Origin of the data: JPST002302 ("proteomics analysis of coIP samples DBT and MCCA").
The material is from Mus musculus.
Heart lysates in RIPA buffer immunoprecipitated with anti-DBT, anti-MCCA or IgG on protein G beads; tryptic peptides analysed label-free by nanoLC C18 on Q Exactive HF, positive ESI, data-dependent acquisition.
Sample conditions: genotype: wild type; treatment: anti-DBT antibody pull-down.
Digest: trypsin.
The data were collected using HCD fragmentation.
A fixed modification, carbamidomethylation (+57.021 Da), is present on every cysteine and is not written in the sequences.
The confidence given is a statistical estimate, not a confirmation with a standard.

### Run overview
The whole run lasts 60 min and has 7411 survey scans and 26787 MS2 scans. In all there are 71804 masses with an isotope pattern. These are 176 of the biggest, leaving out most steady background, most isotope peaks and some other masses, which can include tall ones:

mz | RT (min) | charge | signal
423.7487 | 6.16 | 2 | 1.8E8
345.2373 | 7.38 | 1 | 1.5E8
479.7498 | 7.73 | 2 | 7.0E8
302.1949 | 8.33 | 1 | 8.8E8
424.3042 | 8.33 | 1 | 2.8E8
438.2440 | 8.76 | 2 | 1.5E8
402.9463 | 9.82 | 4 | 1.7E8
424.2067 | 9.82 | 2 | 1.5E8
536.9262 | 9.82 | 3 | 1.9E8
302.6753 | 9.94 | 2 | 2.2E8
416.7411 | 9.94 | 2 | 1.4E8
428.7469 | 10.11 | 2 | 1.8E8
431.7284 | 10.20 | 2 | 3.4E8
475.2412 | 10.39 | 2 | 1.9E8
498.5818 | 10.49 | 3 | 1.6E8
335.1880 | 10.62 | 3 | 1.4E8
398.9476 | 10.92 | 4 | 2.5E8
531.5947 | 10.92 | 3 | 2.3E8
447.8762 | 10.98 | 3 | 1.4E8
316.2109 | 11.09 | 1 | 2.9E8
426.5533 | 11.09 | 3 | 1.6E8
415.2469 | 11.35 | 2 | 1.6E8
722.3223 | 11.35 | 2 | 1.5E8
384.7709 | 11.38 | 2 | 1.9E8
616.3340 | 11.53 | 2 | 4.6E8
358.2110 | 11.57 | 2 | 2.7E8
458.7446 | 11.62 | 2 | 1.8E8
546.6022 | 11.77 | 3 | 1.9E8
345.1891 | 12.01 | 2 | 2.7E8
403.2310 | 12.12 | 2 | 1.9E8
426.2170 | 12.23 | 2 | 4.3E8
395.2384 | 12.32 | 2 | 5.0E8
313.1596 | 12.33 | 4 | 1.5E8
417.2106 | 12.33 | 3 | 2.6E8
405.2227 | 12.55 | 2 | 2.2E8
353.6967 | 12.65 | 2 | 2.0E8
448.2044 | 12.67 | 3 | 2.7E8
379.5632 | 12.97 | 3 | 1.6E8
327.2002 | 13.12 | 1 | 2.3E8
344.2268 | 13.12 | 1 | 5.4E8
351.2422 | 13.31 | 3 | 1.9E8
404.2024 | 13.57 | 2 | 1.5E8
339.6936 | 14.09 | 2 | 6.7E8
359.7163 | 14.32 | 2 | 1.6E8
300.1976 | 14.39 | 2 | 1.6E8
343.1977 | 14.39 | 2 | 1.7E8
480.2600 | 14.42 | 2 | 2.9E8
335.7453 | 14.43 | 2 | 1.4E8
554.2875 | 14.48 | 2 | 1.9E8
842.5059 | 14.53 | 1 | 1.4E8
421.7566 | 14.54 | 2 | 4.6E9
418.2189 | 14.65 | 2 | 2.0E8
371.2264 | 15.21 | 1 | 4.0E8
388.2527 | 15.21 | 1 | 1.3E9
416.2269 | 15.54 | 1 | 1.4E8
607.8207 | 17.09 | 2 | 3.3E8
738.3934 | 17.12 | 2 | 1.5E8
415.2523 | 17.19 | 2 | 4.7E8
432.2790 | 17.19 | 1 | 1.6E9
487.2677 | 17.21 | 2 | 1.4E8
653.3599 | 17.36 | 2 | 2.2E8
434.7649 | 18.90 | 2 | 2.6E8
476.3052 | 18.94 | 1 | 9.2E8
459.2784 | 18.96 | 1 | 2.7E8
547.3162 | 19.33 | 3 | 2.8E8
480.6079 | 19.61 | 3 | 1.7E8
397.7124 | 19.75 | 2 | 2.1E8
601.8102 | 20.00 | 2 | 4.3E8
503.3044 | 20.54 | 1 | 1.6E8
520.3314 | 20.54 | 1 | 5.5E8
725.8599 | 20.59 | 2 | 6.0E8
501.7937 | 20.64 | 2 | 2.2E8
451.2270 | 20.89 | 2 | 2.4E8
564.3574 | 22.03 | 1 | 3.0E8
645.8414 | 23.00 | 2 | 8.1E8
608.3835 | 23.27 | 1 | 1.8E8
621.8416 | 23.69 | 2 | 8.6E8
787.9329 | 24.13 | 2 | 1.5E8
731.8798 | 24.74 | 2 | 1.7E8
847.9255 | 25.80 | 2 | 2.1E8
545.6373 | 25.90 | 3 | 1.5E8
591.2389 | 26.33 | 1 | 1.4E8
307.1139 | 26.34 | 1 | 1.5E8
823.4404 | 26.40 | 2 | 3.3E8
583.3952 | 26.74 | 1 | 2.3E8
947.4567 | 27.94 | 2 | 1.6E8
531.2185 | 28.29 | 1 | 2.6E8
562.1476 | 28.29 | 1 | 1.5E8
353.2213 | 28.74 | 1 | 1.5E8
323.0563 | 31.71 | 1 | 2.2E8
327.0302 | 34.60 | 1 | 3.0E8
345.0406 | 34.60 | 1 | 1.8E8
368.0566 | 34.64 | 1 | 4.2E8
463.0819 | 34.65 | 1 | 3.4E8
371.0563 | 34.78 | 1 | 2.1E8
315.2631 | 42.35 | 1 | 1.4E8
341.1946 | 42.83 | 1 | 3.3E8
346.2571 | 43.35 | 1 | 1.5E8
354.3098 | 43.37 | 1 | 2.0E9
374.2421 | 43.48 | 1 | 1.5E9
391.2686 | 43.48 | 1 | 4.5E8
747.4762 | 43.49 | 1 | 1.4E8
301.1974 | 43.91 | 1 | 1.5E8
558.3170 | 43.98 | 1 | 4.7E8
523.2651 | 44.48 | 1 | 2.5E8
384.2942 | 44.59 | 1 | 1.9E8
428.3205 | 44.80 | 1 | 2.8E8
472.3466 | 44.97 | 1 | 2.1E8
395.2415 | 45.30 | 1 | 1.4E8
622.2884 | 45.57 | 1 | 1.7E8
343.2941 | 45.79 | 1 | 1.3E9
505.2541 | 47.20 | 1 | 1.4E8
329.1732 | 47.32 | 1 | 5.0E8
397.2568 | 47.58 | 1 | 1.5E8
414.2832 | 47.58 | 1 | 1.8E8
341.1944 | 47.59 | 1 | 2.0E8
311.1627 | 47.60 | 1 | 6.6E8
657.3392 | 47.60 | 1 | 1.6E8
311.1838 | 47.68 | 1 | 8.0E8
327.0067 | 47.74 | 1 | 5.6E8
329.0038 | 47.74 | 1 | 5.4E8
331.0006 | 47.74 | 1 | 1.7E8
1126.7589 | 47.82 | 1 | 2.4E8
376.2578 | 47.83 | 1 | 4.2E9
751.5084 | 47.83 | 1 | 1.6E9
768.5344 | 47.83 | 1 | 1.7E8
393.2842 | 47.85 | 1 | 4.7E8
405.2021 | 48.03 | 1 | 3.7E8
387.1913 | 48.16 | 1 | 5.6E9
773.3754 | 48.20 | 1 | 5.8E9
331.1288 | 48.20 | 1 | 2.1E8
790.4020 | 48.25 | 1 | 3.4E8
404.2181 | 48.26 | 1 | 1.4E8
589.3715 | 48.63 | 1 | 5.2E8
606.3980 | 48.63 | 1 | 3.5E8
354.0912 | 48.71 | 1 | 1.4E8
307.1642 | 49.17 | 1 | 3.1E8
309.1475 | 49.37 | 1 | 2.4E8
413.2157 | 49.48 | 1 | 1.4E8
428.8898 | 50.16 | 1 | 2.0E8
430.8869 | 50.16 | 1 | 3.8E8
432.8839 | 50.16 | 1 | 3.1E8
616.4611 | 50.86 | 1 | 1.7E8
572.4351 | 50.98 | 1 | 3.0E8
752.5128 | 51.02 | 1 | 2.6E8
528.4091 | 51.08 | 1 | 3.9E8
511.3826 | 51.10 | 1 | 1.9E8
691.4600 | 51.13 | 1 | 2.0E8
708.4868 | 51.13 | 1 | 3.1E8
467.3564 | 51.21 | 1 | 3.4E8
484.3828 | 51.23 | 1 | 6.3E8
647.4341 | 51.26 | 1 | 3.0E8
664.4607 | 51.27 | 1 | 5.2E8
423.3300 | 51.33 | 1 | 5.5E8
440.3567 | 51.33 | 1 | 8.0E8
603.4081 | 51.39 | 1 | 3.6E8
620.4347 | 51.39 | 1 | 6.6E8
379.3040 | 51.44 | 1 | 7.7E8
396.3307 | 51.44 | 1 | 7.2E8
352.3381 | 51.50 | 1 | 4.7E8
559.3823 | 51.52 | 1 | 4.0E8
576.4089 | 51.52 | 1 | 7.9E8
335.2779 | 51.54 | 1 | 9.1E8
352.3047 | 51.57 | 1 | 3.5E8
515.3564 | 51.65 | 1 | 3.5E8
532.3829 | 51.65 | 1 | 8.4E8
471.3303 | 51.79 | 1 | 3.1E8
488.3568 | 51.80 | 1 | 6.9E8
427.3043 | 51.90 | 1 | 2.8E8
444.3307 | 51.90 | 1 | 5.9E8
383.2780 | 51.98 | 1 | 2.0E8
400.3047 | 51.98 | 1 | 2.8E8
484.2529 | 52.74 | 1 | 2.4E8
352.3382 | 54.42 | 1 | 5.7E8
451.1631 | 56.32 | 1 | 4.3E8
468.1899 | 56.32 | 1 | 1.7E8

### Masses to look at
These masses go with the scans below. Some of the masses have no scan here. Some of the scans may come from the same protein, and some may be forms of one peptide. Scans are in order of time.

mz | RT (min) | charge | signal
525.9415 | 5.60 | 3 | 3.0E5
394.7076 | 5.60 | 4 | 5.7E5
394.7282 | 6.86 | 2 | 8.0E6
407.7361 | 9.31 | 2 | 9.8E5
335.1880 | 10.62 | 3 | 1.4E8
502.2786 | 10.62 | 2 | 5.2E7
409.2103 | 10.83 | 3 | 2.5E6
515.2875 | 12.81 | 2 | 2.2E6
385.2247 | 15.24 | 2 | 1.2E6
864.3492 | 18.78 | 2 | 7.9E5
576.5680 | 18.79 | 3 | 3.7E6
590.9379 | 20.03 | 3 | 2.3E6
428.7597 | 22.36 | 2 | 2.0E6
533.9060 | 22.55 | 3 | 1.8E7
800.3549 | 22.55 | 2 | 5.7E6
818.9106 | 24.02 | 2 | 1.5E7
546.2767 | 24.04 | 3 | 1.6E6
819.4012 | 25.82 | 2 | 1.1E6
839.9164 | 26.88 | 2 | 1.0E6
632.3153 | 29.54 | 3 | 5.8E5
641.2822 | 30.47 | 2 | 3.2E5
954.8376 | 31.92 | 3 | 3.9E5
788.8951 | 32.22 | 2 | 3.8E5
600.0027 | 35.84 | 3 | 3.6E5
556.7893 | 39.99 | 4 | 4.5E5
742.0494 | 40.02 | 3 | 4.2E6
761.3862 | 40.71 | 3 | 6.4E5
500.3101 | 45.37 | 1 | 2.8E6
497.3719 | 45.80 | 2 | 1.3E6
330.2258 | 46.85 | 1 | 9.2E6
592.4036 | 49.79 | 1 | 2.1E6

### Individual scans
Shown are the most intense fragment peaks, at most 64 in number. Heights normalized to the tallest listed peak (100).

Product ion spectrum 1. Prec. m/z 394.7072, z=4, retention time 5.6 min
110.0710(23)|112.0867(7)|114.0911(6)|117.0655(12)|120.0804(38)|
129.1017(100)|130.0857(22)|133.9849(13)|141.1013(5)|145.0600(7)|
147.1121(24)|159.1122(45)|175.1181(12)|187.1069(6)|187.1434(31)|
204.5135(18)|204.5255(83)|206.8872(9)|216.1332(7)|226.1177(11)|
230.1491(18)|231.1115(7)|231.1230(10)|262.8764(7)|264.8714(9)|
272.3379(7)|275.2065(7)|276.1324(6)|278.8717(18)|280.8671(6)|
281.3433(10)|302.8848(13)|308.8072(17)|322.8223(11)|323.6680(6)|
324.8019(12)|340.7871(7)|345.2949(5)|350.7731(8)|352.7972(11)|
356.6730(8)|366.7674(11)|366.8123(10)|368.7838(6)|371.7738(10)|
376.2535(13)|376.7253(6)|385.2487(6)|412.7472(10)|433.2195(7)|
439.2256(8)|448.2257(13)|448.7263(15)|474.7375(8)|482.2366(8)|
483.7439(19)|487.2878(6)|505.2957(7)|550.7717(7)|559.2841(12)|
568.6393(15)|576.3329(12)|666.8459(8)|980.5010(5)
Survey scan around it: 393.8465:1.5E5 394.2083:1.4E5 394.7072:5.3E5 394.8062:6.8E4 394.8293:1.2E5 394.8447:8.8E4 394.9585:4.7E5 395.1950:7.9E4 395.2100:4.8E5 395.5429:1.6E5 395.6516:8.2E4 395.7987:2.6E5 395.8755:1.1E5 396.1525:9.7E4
Best match: GSVSKHEFQAETKK, 0.99
Annotation: H immonium = 110.07, a2 = 117.07, F immonium = 120.08, y1-H2O = 129.10, y1-NH3 = 130.09, b2 = 145.06, y1 = 147.11, a3 = 216.13, b3-H2O = 226.12, y2 = 275.21, y3 = 376.25, y8-NH3 2+ = 482.24, y4-H2O = 487.29, y4 = 505.30, y9-NH3 2+ = 550.77, y9 2+ = 559.28, y5 = 576.33, y11 2+ = 666.85, y8 = 980.50

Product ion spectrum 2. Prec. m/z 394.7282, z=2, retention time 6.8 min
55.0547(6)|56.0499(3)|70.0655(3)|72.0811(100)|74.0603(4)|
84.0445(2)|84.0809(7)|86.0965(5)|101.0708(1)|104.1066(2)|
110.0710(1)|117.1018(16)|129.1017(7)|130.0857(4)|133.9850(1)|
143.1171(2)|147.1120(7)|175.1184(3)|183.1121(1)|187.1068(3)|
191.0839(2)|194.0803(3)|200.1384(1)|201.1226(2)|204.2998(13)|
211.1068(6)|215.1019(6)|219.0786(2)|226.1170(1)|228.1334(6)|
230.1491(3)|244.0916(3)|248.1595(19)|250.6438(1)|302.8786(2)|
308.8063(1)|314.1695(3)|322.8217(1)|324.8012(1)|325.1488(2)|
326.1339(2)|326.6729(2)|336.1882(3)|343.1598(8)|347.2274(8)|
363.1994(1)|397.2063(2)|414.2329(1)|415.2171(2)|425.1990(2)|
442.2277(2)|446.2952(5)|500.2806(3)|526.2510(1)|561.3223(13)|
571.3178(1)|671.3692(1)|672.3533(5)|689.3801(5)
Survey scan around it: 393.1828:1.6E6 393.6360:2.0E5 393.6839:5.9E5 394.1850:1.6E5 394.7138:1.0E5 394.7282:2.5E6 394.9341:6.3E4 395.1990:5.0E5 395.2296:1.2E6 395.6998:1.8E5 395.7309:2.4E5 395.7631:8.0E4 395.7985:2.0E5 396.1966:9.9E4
Best match: VQDVVTK, 0.99
Annotation: V immonium = 72.08, T immonium = 74.06, Q-NH3 immonium = 84.04, K-NH3 immonium = 84.08, Q immonium = 101.07, y1-H2O = 129.10, y1-NH3 = 130.09, y1 = 147.11, internal VT-H2O = 183.11, internal DV-CO = 187.11, a2 = 200.14, internal VT = 201.12, b2-NH3 = 211.11, internal DV = 215.10, b2 = 228.13, y2-H2O = 230.15, internal QD = 244.09, y2 = 248.16, internal DVV = 314.17, b3-H2O = 325.15, b3-NH3 = 326.13, y6-H2O 2+ = 336.19, b3 = 343.16, y3 = 347.23, a4 = 414.23, internal DVVT = 415.22, b4-NH3 = 425.20, b4 = 442.23, y4 = 446.30, y5 = 561.32, y6-H2O = 671.37, y6-NH3 = 672.35, y6 = 689.38

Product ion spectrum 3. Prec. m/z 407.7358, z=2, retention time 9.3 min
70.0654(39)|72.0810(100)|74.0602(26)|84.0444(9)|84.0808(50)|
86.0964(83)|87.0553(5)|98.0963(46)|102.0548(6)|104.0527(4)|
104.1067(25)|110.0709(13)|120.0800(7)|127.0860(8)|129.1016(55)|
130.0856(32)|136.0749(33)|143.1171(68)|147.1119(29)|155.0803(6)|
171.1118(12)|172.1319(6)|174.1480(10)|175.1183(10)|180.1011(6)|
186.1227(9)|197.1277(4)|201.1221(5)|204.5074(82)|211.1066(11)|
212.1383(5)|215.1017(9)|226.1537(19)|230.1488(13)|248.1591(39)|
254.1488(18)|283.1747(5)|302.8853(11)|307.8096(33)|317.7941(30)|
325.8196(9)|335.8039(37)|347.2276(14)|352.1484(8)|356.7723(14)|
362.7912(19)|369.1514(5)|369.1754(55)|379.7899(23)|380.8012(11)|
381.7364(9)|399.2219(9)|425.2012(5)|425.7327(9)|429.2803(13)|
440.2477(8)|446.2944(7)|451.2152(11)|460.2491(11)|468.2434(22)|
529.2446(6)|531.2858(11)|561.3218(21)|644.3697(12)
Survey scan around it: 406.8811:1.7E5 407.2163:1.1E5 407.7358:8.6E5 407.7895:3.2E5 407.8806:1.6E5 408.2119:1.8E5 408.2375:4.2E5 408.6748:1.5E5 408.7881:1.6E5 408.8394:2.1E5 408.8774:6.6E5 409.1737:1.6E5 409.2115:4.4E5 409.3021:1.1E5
Against scan 2, the neutral mass is about 26.02 Da heavier. Recurring here: scan 2's y1, y2, y3, y4 and y5. Shifted by that mass: scan 2's b2 to 254.15, b3 to 369.18, b4 to 468.24.
Best match: (+26)-VQDVVTK, 0.90
Annotation: V immonium = 72.08, T immonium = 74.06, Q-NH3 immonium = 84.04, K-NH3 immonium = 84.08, a1 = 98.10, y1-H2O = 129.10, y1-NH3 = 130.09, y1 = 147.11, a2 = 226.15, y2-H2O = 230.15, y2 = 248.16, b2 = 254.15, y3 = 347.23, b3-NH3 = 352.15, b3 = 369.18, precursor-NH3 2+ = 399.22, a4 = 440.25, y4 = 446.29, b4-NH3 = 451.22, b4 = 468.24, y5 = 561.32

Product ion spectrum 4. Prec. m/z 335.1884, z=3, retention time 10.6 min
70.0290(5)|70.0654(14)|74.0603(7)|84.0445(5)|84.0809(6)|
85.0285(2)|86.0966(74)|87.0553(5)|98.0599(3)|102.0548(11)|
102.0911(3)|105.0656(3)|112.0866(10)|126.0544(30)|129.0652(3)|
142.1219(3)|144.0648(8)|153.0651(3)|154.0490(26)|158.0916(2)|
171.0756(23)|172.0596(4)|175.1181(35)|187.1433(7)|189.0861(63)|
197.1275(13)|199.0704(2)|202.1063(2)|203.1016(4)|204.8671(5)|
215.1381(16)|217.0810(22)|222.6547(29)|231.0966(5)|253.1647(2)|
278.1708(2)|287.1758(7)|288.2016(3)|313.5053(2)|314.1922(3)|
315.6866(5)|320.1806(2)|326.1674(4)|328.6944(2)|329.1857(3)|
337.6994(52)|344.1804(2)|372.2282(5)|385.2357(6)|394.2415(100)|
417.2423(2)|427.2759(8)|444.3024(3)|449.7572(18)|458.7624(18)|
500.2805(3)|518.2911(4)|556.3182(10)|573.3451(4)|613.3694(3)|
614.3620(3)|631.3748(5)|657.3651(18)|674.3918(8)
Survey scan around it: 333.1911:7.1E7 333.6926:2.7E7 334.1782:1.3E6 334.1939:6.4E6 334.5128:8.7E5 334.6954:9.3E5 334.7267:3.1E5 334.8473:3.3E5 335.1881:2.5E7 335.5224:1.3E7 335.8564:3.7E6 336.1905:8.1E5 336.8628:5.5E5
Best match: SEITELRR, 0.99
Annotation: T immonium = 74.06, E-H2O immonium = 84.04, L/I immonium = 86.10, E immonium = 102.05, R-NH3 immonium = 112.09, y1-NH3 = 158.09, y1 = 175.12, internal IT-CO = 187.14, a2 = 189.09, internal IT-H2O = 197.13, b2-H2O = 199.07, internal TE-CO = 203.10, internal IT = 215.14, b2 = 217.08, y3 2+ = 222.65, internal TE = 231.10, y4-H2O 2+ = 278.17, y4 2+ = 287.18, y2-NH3 = 314.19, internal EIT-H2O = 326.17, y5-H2O 2+ = 328.69, precursor-H2O 3+ = 329.19, y5 2+ = 337.70, internal EIT = 344.18, y6-H2O 2+ = 385.24, y6 2+ = 394.24, y3-NH3 = 427.28, y3 = 444.30, y7-H2O 2+ = 449.76, y7 2+ = 458.76, internal TELR = 500.28, y4-NH3 = 556.32, y4 = 573.35, y5-NH3 = 657.37, y5 = 674.39

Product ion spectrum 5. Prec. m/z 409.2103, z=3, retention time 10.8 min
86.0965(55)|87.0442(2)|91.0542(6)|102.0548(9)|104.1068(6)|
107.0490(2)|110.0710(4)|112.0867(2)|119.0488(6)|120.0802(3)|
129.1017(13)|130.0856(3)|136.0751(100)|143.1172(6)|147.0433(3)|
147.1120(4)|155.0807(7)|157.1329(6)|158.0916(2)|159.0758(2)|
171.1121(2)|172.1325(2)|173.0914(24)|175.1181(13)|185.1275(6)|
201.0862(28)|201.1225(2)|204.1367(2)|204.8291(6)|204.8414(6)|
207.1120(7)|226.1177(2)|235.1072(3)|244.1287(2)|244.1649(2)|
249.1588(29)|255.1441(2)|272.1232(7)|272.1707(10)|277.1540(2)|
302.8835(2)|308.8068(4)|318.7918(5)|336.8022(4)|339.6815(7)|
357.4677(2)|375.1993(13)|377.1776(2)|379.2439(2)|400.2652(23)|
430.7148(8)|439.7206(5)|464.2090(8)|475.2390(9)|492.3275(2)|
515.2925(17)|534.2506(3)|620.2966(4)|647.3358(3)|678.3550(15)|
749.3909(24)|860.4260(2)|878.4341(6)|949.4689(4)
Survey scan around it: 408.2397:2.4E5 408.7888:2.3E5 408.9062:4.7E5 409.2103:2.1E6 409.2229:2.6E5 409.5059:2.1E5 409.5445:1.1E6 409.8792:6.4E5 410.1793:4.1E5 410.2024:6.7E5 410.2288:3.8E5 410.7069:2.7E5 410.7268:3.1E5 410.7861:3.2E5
Best match: YIAQ(deam)AYDKPR, 0.99
Annotation: L/I immonium = 86.10, R-NH3 immonium = 112.09, Y immonium = 136.08, internal IA-CO = 157.13, y1-NH3 = 158.09, internal AQ(deam)-CO = 173.09, y1 = 175.12, internal IA = 185.13, internal AQ(deam) = 201.09, internal AY-CO = 207.11, internal AY = 235.11, internal DK = 244.13, a2 = 249.16, y2-NH3 = 255.14, internal AQ(deam)A = 272.12, y2 = 272.17, b2 = 277.15, y5 2+ = 339.68, y6 2+ = 375.20, y3 = 400.27, y7-H2O 2+ = 430.71, y7 2+ = 439.72, y8 2+ = 475.24, y4 = 515.29, y5 = 678.36, y6 = 749.39, y7-H2O = 860.43, y7 = 878.43, y8 = 949.47

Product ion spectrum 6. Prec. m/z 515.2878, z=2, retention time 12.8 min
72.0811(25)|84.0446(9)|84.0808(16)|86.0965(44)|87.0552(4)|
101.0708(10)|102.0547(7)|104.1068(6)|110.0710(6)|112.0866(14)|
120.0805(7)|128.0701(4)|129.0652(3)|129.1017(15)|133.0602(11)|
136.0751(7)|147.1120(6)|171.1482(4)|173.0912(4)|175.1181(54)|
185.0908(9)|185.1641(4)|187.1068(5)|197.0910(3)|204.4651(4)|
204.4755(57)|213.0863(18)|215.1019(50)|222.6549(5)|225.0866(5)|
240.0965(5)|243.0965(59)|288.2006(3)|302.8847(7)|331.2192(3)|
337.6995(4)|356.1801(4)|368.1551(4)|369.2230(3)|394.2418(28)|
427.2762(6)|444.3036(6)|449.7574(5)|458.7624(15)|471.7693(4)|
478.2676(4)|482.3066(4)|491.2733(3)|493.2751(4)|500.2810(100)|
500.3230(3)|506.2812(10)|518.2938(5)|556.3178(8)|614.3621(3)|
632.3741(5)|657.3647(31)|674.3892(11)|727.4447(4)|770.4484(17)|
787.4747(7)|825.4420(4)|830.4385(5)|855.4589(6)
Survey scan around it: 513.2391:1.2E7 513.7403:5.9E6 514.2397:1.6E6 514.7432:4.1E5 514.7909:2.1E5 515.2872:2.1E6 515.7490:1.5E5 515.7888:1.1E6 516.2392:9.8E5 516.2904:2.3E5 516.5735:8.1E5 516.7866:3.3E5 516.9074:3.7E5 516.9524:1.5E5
Relative to scan 4, this peptide measures about 26.02 Da heavier. Shared peaks include that scan's y1, y3, y5, y5 2+, y6 2+ and y7 2+. Moved by the same mass: that scan's b2 to 243.10.
Best match: (+26)-SEITELRR, 0.80 or another sequence or form, 0.20
Annotation: E-H2O immonium = 84.04, L/I immonium = 86.10, E immonium = 102.05, R-NH3 immonium = 112.09, y1 = 175.12, a2 = 215.10, b2-H2O = 225.09, b2 = 243.10, y2 = 331.22, y5 2+ = 337.70, b3 = 356.18, y6 2+ = 394.24, y3-NH3 = 427.28, y3 = 444.30, y7-H2O 2+ = 449.76, y7 2+ = 458.76, internal TELR = 500.28, precursor-H2O 2+ = 506.28, y4-NH3 = 556.32, y5-NH3 = 657.36, y5 = 674.39, y6-NH3 = 770.45, y6 = 787.47, b7 = 855.46

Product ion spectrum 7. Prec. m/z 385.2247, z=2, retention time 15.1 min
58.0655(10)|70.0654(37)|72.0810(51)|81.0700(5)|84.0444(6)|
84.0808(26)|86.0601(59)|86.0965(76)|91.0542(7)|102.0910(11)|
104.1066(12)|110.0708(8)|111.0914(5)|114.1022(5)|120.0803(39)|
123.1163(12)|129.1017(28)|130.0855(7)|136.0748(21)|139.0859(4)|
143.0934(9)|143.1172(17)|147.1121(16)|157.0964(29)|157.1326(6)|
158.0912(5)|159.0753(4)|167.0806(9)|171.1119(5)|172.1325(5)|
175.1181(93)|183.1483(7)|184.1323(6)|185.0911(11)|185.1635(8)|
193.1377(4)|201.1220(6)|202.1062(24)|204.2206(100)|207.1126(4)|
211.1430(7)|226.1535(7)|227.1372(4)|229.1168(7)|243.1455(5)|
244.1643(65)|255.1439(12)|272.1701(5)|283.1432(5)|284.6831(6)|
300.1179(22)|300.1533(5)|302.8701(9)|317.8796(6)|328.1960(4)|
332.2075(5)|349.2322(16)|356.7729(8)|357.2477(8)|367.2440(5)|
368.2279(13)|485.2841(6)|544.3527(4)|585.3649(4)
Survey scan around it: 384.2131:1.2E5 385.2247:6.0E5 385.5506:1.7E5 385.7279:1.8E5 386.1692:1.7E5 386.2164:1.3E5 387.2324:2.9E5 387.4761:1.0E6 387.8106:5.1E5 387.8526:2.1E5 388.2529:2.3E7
Best match: (ac)-AADILPK, 0.85 or another sequence or form, 0.15
Annotation: P immonium = 70.07, K-NH3 immonium = 84.08, a1 = 86.06, L/I immonium = 86.10, y1-H2O = 129.10, y1-NH3 = 130.09, y1 = 147.11, a2 = 157.10, b2-H2O = 167.08, b2 = 185.09, y2-H2O = 226.15, y2-NH3 = 227.14, y2 = 244.16, b3 = 300.12, internal ADI = 300.15, y3 = 357.25

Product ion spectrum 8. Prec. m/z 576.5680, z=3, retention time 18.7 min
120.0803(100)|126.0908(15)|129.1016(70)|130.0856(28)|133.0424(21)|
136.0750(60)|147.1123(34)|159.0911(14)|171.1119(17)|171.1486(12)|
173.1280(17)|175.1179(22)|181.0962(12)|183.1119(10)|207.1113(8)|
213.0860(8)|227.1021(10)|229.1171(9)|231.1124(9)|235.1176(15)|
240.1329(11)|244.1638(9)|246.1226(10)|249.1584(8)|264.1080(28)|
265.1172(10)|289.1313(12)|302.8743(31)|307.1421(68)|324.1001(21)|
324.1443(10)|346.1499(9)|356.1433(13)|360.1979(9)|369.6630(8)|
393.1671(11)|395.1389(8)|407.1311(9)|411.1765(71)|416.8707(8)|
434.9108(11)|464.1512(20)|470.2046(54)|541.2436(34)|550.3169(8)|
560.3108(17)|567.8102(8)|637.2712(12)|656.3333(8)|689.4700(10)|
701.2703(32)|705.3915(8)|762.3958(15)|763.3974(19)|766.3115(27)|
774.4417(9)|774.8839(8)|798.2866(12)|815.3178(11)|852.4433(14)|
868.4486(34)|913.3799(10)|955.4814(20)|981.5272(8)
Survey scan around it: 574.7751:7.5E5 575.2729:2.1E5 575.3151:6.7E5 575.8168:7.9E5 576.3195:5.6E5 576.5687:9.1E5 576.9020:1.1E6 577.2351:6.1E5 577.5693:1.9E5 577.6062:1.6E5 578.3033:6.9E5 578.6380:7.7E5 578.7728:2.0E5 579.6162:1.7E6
Best match: SWHPEEFNCAYCK, 0.99
Annotation: F immonium = 120.08, y1-H2O = 129.10, y1-NH3 = 130.09, C(cam) immonium = 133.04, Y immonium = 136.08, y1 = 147.11, W immonium = 159.09, internal PE = 227.10, internal HP = 235.12, a2 = 246.12, y2-H2O = 289.13, y2 = 307.14, internal YC = 324.10, internal WH = 324.14, internal PEE = 356.14, b3-H2O = 393.17, internal CAY = 395.14, b3 = 411.18, y3 = 470.20, y4 = 541.24, b5 = 637.27, y5 = 701.27, b6 = 766.31, y6-NH3 = 798.29, y6 = 815.32, b7 = 913.38

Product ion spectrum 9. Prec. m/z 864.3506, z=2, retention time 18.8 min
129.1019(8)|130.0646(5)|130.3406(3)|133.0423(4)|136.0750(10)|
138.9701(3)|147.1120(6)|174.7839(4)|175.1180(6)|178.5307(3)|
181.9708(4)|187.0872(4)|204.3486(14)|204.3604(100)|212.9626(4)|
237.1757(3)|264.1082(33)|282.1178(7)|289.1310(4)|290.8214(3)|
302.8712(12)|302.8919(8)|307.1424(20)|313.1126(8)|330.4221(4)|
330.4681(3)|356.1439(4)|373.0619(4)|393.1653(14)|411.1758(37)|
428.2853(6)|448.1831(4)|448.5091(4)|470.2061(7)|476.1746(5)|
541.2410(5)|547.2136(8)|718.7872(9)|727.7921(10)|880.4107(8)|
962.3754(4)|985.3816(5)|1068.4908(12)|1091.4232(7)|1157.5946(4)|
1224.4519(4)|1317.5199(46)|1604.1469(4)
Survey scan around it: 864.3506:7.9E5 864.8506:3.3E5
The same neutral mass as scan 8, in a different charge state and at about the same time. Recurring here: scan 8's b3, y1, y2, y3 and y4.
Best match: SWHPEEFNCAYCK, 0.99
Annotation: y1-H2O = 129.10, C(cam) immonium = 133.04, Y immonium = 136.08, y1 = 147.11, y2-H2O = 289.13, y2 = 307.14, internal PEE = 356.14, b3-H2O = 393.17, b3 = 411.18, y3 = 470.21, y4 = 541.24, y11-H2O 2+ = 718.79, y11 2+ = 727.79, y7 = 962.38, y8 = 1091.42, y10 = 1317.52

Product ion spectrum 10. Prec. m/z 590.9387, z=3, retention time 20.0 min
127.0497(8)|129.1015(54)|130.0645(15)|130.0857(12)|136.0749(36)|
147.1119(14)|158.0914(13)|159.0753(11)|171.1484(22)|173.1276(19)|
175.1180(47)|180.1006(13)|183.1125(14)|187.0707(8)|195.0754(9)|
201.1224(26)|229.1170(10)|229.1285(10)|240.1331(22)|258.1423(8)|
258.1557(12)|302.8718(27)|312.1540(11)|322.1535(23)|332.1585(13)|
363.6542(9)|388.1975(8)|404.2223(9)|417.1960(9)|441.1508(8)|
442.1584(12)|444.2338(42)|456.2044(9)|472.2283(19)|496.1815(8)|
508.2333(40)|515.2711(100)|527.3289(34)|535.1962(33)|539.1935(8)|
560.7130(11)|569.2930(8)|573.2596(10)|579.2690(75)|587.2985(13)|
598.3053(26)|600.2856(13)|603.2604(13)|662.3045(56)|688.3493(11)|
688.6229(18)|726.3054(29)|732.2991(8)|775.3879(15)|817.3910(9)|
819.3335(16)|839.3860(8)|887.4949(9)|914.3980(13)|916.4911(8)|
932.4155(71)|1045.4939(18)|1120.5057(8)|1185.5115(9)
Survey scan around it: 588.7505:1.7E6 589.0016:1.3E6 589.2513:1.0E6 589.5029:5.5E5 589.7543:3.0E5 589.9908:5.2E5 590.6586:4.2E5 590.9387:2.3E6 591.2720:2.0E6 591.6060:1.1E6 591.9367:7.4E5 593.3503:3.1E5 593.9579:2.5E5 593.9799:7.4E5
Best match: LSEKETEDLM(ox)AWM(ox)R, 0.99
Annotation: y1-NH3 = 158.09, a2 = 173.13, y1 = 175.12, b2-H2O = 183.11, b2 = 201.12, y2-CH4SO = 258.16, b3-H2O = 312.15, y2 = 322.15, y5 2+ = 363.65, y3-CH4SO = 444.23, y3 = 508.23, y4-CH4SO = 515.27, b5-H2O = 569.29, y4 = 579.27, b5 = 587.30, y5-CH4SO = 662.30, b6 = 688.35, y5 = 726.31, y6-CH4SO = 775.39, b7 = 817.39, y6 = 839.39, b8-H2O = 914.40, b8 = 932.42, b9 = 1045.49, y9-CH4SO = 1120.51

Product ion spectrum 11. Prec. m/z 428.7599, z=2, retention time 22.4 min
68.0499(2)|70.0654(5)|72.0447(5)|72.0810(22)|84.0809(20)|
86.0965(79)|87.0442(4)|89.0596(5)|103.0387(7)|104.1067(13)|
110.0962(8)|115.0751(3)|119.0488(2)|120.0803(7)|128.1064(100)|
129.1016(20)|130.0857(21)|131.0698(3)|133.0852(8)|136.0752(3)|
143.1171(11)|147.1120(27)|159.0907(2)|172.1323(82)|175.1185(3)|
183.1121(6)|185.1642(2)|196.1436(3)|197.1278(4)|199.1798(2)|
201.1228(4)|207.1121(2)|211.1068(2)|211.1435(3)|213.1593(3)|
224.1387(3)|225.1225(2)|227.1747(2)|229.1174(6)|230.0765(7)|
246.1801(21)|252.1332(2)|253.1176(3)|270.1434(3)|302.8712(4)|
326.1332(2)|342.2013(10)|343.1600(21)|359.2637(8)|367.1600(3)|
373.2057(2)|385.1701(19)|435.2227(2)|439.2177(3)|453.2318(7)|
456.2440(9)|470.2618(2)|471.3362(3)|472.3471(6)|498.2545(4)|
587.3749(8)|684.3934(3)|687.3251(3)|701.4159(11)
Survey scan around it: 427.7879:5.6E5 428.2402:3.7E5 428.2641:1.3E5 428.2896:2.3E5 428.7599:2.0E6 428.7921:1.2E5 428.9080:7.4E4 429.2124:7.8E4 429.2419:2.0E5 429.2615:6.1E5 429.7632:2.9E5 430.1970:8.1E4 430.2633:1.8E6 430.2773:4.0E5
Best match: (ac)-LNDLLVK, 0.90
Annotation: V immonium = 72.08, K-NH3 immonium = 84.08, L/I immonium = 86.10, a1 = 128.11, y1-H2O = 129.10, y1-NH3 = 130.09, y1 = 147.11, internal LV-CO = 185.16, internal LL-CO = 199.18, internal DL-CO = 201.12, internal LV = 213.16, internal LL = 227.17, internal DL = 229.12, internal ND = 230.08, y2 = 246.18, b2-H2O = 252.13, b2-NH3 = 253.12, b2 = 270.14, internal DLL = 342.20, internal NDL = 343.16, y3 = 359.26, b3-H2O = 367.16, b3 = 385.17, internal NDLL = 456.24, a4 = 470.26, y4 = 472.35, b4 = 498.25, y5 = 587.37, y6-NH3 = 684.39, y6 = 701.42

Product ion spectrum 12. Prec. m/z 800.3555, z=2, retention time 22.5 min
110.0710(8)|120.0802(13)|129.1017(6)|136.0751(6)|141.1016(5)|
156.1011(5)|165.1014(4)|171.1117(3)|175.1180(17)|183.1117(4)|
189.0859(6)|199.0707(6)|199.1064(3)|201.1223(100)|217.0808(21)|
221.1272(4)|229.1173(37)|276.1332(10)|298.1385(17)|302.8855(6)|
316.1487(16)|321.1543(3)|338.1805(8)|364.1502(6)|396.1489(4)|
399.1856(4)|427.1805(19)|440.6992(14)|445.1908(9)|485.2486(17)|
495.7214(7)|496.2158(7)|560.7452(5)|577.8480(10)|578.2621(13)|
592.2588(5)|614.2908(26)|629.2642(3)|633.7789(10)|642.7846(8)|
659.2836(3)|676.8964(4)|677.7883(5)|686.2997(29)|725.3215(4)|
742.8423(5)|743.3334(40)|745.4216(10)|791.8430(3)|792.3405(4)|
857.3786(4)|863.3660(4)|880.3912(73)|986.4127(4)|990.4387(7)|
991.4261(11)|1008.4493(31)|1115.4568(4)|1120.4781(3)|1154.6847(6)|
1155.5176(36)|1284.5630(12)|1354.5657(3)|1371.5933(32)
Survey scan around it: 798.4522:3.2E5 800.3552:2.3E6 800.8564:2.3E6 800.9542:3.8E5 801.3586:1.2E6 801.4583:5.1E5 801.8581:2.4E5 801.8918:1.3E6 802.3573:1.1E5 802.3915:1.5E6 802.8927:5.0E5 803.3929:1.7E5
Best match: DISEFQHEEFYR, 0.99
Annotation: H immonium = 110.07, F immonium = 120.08, Y immonium = 136.08, y1 = 175.12, internal SE-CO = 189.09, internal SE-H2O = 199.07, a2 = 201.12, internal SE = 217.08, b2 = 229.12, internal FQ = 276.13, b3-H2O = 298.14, b3 = 316.15, y2-NH3 = 321.15, y2 = 338.18, internal SEF = 364.15, internal HEE = 396.15, b4-H2O = 427.18, y6 2+ = 440.70, b4 = 445.19, y3 = 485.25, y7-H2O 2+ = 495.72, y7-NH3 2+ = 496.22, y8 2+ = 578.26, b5 = 592.26, y4 = 614.29, y9-H2O 2+ = 633.78, y9 2+ = 642.78, y10-NH3 2+ = 677.79, y10 2+ = 686.30, y5-H2O = 725.32, y11 2+ = 742.84, y5 = 743.33, precursor-NH3 2+ = 791.84, precursor-NH3 2+ 13C = 792.34, b7 = 857.38, y6-NH3 = 863.37, y6 = 880.39, b8 = 986.41, y7-H2O = 990.44, y7-NH3 = 991.43, y7 = 1008.45, b9 = 1115.46, y8 = 1155.52, y9 = 1284.56, y10-NH3 = 1354.57, y10 = 1371.59

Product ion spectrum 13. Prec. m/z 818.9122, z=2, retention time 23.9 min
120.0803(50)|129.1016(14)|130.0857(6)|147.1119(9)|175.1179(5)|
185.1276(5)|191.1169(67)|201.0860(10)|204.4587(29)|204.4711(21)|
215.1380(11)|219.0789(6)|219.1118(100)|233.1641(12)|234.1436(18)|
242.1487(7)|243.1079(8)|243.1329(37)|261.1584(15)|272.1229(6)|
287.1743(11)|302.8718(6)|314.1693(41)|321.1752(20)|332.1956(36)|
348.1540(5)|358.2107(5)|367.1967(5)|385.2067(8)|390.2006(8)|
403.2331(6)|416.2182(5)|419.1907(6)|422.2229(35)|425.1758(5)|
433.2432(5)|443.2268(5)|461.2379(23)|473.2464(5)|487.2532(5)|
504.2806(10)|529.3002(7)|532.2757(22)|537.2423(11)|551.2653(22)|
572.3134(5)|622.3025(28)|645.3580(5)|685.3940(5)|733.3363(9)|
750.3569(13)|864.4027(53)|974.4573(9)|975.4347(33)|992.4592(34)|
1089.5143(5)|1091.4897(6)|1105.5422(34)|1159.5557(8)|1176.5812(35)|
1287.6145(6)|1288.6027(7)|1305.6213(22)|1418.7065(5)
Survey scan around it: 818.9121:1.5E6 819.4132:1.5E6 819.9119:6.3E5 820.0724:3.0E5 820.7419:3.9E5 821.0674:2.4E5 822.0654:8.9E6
Best match: AFLEALQNQAETSSK, 0.99
Annotation: F immonium = 120.08, y1-H2O = 129.10, y1-NH3 = 130.09, y1 = 147.11, internal AL = 185.13, a2 = 191.12, internal EA = 201.09, internal LE-CO = 215.14, b2 = 219.11, internal FL-CO = 233.16, y2 = 234.14, internal LQ = 242.15, internal QN = 243.11, internal LE = 243.13, internal FL = 261.16, internal LEA = 314.17, y3 = 321.18, b3 = 332.20, internal FLE = 390.20, y4 = 422.22, a4 = 433.24, b4-H2O = 443.23, b4 = 461.24, a5 = 504.28, b5 = 532.28, y5 = 551.27, y6 = 622.30, b6 = 645.36, y7-NH3 = 733.34, y7 = 750.36, y8 = 864.40, y9-H2O = 974.46, y9-NH3 = 975.43, y9 = 992.46, y10 = 1105.54, y11-NH3 = 1159.56, y11 = 1176.58, y12-H2O = 1287.61, y12-NH3 = 1288.60, y12 = 1305.62, y13 = 1418.71

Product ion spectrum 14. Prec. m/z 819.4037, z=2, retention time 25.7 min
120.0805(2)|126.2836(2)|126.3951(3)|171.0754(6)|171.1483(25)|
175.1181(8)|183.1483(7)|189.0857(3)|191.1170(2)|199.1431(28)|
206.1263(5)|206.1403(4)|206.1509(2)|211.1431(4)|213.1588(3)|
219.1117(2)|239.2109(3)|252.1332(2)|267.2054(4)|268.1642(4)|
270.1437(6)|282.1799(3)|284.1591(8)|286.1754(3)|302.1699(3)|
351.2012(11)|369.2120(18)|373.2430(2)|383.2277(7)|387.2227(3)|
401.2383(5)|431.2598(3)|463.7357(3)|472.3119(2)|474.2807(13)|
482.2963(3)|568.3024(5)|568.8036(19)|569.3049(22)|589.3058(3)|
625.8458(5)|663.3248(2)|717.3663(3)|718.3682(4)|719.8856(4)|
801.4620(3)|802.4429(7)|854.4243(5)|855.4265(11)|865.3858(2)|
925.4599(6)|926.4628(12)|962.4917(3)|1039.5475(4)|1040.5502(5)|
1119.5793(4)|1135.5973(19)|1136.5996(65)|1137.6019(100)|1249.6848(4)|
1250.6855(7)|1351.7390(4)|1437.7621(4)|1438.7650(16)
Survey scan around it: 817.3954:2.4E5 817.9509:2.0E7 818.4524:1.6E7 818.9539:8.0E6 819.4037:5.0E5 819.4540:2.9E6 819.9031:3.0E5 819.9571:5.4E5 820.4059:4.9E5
Best match: not identified

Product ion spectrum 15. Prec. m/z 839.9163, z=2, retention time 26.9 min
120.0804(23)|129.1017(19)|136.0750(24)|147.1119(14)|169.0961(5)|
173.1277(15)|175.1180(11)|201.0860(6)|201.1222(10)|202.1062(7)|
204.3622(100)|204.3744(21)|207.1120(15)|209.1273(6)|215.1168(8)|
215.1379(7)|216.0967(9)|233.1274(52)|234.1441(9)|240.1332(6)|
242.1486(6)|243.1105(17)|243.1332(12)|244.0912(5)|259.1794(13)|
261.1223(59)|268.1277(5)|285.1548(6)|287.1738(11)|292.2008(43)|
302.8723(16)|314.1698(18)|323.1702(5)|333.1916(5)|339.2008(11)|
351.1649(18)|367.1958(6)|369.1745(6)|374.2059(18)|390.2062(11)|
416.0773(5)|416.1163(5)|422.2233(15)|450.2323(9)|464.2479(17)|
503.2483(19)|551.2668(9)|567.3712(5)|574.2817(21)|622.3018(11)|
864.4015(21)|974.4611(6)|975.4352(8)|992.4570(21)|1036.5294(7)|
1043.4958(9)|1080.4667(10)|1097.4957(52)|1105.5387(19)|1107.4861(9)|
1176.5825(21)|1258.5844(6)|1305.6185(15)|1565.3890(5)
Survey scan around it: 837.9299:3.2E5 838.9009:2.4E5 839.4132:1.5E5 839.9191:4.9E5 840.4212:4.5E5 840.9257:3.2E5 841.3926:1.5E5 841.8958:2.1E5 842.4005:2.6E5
Compared with scan 13, this peptide measures about 42.01 Da heavier. Shared peaks include scan 13's y4, y5, y6, y8, y9, y10, y11 and y12. Shifted by that mass: that scan's b2 to 261.12, b3 to 374.21, b4 to 503.25, b5 to 574.28.
Best match: (ac)-AFLEALQNQAETSSK, 0.85 or another sequence or form, 0.15
Annotation: F immonium = 120.08, y1-H2O = 129.10, y1 = 147.11, a2 = 233.13, y2 = 234.14, b2-H2O = 243.11, b2 = 261.12, internal LEA = 314.17, b3 = 374.21, y4 = 422.22, b4 = 503.25, y5 = 551.27, b5 = 574.28, y6 = 622.30, y8 = 864.40, y9-NH3 = 975.44, y9 = 992.46, y10 = 1105.54, y11 = 1176.58, y12 = 1305.62

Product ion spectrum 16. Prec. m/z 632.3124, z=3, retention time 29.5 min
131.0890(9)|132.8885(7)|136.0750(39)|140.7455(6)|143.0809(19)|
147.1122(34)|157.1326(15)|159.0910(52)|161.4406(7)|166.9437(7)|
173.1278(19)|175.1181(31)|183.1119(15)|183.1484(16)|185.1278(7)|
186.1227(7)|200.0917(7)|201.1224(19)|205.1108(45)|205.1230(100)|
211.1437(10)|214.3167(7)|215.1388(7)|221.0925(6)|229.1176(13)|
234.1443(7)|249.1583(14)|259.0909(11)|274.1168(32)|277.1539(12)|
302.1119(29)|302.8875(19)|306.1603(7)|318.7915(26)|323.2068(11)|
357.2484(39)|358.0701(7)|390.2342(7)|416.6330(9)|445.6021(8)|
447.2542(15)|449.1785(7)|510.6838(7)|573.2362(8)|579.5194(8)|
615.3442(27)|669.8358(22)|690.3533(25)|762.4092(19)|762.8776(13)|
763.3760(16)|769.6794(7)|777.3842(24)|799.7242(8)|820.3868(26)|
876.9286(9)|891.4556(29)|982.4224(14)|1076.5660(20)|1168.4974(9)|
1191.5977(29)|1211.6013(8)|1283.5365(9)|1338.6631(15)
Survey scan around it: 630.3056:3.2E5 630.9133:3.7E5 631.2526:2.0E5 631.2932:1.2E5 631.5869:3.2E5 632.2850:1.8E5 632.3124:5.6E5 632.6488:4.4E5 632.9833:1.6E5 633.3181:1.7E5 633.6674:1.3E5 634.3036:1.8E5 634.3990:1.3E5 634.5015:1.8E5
Best match: AAIDWFDGKEFSGNPIK, 0.99
Annotation: b2 = 143.08, y1 = 147.11, W immonium = 159.09, y3 = 357.25, internal DWF = 449.18, y6 = 615.34, y12 2+ = 669.84, y7 = 762.41, y13 2+ = 762.88, y13 2+ 13C = 763.38, y14 2+ = 820.39, y15 2+ = 876.93, y8 = 891.46, y10 = 1076.57, y11 = 1191.60, y12 = 1338.66

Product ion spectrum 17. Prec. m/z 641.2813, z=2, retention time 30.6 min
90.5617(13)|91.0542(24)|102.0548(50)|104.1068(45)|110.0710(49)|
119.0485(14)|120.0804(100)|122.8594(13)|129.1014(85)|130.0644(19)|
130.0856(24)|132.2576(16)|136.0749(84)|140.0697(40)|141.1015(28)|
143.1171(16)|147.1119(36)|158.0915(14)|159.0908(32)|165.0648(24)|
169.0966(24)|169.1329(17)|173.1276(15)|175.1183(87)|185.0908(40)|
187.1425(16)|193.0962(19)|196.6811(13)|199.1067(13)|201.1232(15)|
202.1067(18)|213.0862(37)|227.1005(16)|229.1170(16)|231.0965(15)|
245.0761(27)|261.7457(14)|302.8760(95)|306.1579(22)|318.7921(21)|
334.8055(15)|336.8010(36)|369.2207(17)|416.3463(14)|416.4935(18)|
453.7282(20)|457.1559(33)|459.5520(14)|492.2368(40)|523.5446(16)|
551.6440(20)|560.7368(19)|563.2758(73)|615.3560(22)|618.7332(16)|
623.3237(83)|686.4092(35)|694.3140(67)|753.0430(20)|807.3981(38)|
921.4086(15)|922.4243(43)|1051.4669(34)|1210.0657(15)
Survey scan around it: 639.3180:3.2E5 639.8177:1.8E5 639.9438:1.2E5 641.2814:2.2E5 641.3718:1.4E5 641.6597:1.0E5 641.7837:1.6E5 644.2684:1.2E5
Best match: ETEDLMAWMR, 0.99
Annotation: a1 = 102.05, y1-NH3 = 158.09, W immonium = 159.09, y1 = 175.12, b2-H2O = 213.09, b2 = 231.10, y2 = 306.16, b4-H2O = 457.16, y3 = 492.24, y4 = 563.28, y5 = 694.31, y6 = 807.40, y7 = 922.42, y8 = 1051.47

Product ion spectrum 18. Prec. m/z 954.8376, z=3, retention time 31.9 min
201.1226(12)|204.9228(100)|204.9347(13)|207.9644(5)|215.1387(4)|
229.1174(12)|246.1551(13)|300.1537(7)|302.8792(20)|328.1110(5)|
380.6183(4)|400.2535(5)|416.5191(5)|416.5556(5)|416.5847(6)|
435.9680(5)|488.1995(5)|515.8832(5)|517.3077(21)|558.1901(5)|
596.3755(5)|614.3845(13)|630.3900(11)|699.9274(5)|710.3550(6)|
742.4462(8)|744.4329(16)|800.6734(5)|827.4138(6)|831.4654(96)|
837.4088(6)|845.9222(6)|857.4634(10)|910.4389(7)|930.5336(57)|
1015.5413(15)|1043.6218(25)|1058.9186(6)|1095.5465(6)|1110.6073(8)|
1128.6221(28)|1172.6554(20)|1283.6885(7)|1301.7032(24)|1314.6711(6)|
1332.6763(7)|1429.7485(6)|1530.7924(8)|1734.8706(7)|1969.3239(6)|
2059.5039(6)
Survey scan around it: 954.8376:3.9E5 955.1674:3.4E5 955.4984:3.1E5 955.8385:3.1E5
Best match: KGTITIQDTGIGM(ox)TQEELVSNLGTIAR, 0.90
Annotation: internal TI = 215.14, y2 = 246.16, b4 = 400.25, internal TQEE = 488.20, y5 = 517.31, b6-H2O = 596.38, b6 = 614.38, y6 = 630.39, b7 = 742.45, y7 = 744.43, y8 = 831.47, b16-NH3 2+ = 837.41, b16 2+ = 845.92, b8 = 857.46, b17 2+ = 910.44, y9 = 930.53, b10 = 1015.54, y10 = 1043.62, b11-H2O = 1110.61, b11 = 1128.62, y11 = 1172.66, y12-H2O = 1283.69, y12 = 1301.70, b13-H2O = 1314.67, b13 = 1332.68, y13 = 1429.75, y14 = 1530.79, y16 = 1734.87

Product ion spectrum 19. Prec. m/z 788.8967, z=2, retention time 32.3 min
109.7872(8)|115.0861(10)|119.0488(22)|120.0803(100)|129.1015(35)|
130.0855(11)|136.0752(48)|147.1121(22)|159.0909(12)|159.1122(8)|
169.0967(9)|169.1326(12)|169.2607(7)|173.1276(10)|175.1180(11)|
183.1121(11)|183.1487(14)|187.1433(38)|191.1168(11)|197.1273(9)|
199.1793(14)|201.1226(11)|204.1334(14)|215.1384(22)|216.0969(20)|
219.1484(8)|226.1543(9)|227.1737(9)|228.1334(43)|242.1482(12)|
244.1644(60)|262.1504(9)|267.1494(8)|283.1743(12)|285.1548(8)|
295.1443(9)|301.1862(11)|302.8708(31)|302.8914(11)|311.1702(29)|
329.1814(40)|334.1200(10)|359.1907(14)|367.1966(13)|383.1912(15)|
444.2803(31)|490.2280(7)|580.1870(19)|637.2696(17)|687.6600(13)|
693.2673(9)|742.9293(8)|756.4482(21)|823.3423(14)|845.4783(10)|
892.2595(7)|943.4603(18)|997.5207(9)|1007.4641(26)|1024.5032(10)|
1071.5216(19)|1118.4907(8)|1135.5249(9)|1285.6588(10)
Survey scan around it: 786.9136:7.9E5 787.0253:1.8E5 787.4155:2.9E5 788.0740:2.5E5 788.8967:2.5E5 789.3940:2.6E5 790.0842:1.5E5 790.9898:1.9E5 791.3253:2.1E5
Best match: INTLQAIWM(ox)MDPK, 0.95 or INTLQAIWMM(ox)DPK, 0.05
Annotation for the first candidate: y1-H2O = 129.10, y1-NH3 = 130.09, y1 = 147.11, W immonium = 159.09, y2-H2O = 226.15, b2 = 228.13, y2 = 244.16, a3 = 301.19, b3-H2O = 311.17, b3 = 329.18, y3 = 359.19, y4 = 490.23, internal WM(ox)MD = 580.19, y5 = 637.27, y6 = 823.34, y8-CH4SO = 943.46, y8 = 1007.46, y9-CH4SO = 1071.52, y9-NH3 = 1118.49, y9 = 1135.52, y11-CH4SO = 1285.66

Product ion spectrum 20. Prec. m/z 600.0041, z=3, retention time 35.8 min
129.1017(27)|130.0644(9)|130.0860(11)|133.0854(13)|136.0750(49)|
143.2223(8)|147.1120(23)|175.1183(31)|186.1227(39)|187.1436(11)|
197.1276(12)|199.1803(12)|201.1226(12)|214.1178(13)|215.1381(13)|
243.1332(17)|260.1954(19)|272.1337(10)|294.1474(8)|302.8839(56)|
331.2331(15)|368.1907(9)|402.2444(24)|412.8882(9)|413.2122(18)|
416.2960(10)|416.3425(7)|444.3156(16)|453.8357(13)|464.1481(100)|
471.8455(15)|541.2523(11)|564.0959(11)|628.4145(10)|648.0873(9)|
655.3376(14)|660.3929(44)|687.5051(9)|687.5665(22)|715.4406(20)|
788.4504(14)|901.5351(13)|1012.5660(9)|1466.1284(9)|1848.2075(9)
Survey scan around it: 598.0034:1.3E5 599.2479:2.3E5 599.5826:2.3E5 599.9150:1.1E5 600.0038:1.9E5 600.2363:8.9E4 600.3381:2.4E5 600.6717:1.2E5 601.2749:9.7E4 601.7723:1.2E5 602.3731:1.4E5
Best match: NVQALEIELQSQ(deam)LALK, 0.95
Annotation: y1-H2O = 129.10, y1-NH3 = 130.09, y1 = 147.11, a2 = 186.12, b2 = 214.12, y2 = 260.20, y3 = 331.23, b4 = 413.21, y4 = 444.32, b6 = 655.34, y6 = 660.39, y7 = 788.45, y8 = 901.54, y9-H2O = 1012.57

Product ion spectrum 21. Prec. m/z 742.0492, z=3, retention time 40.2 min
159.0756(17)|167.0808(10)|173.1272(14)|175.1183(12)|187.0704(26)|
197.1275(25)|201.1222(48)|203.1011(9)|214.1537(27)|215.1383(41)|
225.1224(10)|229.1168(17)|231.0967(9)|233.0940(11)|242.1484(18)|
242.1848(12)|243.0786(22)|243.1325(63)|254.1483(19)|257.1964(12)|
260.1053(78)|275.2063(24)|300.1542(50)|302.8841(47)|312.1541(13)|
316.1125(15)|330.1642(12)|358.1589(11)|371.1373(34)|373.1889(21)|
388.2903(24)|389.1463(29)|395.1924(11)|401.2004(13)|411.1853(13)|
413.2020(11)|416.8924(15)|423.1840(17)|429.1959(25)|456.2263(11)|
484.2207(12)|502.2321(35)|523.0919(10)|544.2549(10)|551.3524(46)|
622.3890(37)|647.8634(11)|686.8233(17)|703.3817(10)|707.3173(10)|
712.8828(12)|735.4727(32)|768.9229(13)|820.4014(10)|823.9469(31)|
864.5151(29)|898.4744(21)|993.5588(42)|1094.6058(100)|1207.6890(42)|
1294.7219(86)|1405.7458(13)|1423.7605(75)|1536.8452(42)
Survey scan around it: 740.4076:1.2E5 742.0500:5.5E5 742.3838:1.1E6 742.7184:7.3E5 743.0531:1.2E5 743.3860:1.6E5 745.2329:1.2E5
Best match: ADLEMQIESLTEELAYLKK, 0.99
Annotation: a2 = 159.08, internal SL-CO = 173.13, b2 = 187.07, internal LT-H2O = 197.13, internal SL = 201.12, internal TE-CO = 203.10, internal QI-CO = 214.15, internal LT = 215.14, internal LE-H2O = 225.12, internal DL = 229.12, internal TE = 231.10, internal QI = 242.15, internal LK = 242.18, internal LE = 243.13, y2-H2O = 257.20, internal MQ = 260.11, y2 = 275.21, b3 = 300.15, internal IES-H2O = 312.15, internal IES = 330.16, internal DLE = 358.16, internal EMQ-H2O = 371.14, internal MQI = 373.19, y3 = 388.29, internal EMQ = 389.15, a4 = 401.20, b4-H2O = 411.19, b4 = 429.20, internal LEMQ = 502.23, y4 = 551.35, y5 = 622.39, y11 2+ = 647.86, y12-H2O 2+ = 703.38, y6 = 735.47, y13 2+ = 768.92, y14-H2O 2+ = 823.95, y7 = 864.52, y15 2+ = 898.47, y8 = 993.56, y9 = 1094.61, y10 = 1207.69, y11 = 1294.72, y12-H2O = 1405.75, y12 = 1423.76, y13 = 1536.85

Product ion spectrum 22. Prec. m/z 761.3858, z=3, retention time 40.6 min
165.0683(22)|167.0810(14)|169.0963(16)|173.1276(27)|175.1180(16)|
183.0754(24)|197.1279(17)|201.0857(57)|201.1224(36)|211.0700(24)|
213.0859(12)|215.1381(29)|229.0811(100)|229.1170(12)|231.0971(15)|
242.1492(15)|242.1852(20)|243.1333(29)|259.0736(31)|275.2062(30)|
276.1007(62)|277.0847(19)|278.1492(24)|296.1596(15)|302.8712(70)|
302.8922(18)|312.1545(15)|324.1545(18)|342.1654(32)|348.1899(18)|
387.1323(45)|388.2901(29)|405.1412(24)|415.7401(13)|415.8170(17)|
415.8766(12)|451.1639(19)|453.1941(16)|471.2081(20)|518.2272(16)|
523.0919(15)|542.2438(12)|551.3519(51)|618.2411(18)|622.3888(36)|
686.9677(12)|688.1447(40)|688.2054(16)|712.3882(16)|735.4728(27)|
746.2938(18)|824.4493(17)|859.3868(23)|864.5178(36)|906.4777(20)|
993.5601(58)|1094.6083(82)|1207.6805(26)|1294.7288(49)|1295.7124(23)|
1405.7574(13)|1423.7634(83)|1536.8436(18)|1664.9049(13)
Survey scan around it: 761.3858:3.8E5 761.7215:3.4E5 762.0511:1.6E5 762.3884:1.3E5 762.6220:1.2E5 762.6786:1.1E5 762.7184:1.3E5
Against scan 21, this peptide measures about 58.01 Da heavier. Recurring here: that scan's y6, y7, y8, y9, y10, y11, y12 and y13.
Best match: (ac)-ADLEM(ox)QIESLTEELAYLKK, 0.70 or another sequence or form, 0.30
Annotation: internal SL-CO = 173.13, internal LT-H2O = 197.13, a2 = 201.09, internal SL = 201.12, b2-H2O = 211.07, internal TE-H2O = 213.09, internal LT = 215.14, b2 = 229.08, internal DL = 229.12, internal TE = 231.10, internal QI = 242.15, internal LK = 242.19, internal LE = 243.13, internal EM(ox)-H2O = 259.07, y2 = 275.21, internal M(ox)Q = 276.10, internal EM(ox) = 277.08, b3-H2O = 324.15, b3 = 342.17, internal LAY = 348.19, internal EM(ox)Q-H2O = 387.13, y3 = 388.29, internal EM(ox)Q = 405.14, b4-H2O = 453.19, b4 = 471.21, internal LEM(ox)Q = 518.23, y4 = 551.35, b5 = 618.24, y5 = 622.39, y12 2+ = 712.39, y6 = 735.47, b6 = 746.29, y14-NH3 2+ = 824.45, b7 = 859.39, y7 = 864.52, y15 2+ = 906.48, y8 = 993.56, y9 = 1094.61, y10 = 1207.68, y11 = 1294.73, y12-H2O = 1405.76, y12 = 1423.76, y13 = 1536.84, y14 = 1664.90

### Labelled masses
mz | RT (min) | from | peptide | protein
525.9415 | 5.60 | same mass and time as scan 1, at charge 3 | GSVSKHEFQAETKK | Trap1
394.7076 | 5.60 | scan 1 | GSVSKHEFQAETKK | Trap1
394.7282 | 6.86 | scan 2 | VQDVVTK | Trap1
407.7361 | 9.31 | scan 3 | (+26)-VQDVVTK | Trap1
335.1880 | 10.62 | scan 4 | SEITELRR | KRT10 of Homo sapiens (or a close relative), a contaminant
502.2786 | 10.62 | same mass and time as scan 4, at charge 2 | SEITELRR | KRT10 of Homo sapiens (or a close relative), a contaminant
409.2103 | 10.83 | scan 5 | YIAQ(deam)AYDKPR | Trap1
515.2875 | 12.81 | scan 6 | (+26)-SEITELRR (uncertain) | KRT10 of Homo sapiens (or a close relative), a contaminant, if the peptide is right
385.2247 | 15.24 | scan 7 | (ac)-AADILPK | Trap1
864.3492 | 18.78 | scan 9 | SWHPEEFNCAYCK | Ldb3
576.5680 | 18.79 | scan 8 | SWHPEEFNCAYCK | Ldb3
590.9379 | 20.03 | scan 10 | LSEKETEDLM(ox)AWM(ox)R | Trap1
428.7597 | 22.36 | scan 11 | (ac)-LNDLLVK | Trap1 (or a close relative)
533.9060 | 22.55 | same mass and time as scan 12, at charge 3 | DISEFQHEEFYR | Trap1
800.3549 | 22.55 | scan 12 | DISEFQHEEFYR | Trap1
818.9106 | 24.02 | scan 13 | AFLEALQNQAETSSK | Trap1
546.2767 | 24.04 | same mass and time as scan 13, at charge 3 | AFLEALQNQAETSSK | Trap1
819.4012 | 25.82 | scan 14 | unlabelled | -
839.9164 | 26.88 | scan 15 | (ac)-AFLEALQNQAETSSK | Trap1
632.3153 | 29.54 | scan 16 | AAIDWFDGKEFSGNPIK | Fus
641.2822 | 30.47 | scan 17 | ETEDLMAWMR | Trap1
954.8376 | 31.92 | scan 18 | KGTITIQDTGIGM(ox)TQEELVSNLGTIAR | Trap1
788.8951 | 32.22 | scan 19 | INTLQAIWM(ox)MDPK (site uncertain) | Trap1
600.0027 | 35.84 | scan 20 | NVQALEIELQSQ(deam)LALK | KRT10 of Homo sapiens (or a close relative), a contaminant
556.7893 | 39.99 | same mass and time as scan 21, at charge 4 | ADLEMQIESLTEELAYLKK | KRT10 of Homo sapiens (or a close relative), a contaminant
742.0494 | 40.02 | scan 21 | ADLEMQIESLTEELAYLKK | KRT10 of Homo sapiens (or a close relative), a contaminant
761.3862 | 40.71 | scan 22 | (ac)-ADLEM(ox)QIESLTEELAYLKK (uncertain) | KRT10 of Homo sapiens (or a close relative), a contaminant, if the peptide is right
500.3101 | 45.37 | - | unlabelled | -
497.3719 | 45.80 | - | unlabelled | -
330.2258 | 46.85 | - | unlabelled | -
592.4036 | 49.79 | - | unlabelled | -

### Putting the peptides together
- Scans 1, 2, 3, 5, 7, 10, 11, 12, 13, 15, 17, 18 and 19: 11 peptides of Heat shock protein 75 kDa, mitochondrial (Trap1, Q9CQN1). These scans cover residues 85-98, 153-179, 184-198, 272-278, 294-328, 378-384, 576-589 and 695-701 of its 706 residues. 1 of the peptides could also come from a close relative.
- Scans 4, 20 and 21: 3 peptides of Keratin, type I cytoskeletal 10 (KRT10, P13645, Homo sapiens), a common contaminant. These scans cover residues 267-285 and 363-386 of its 584 residues. Scans 6 and 22 may belong here too.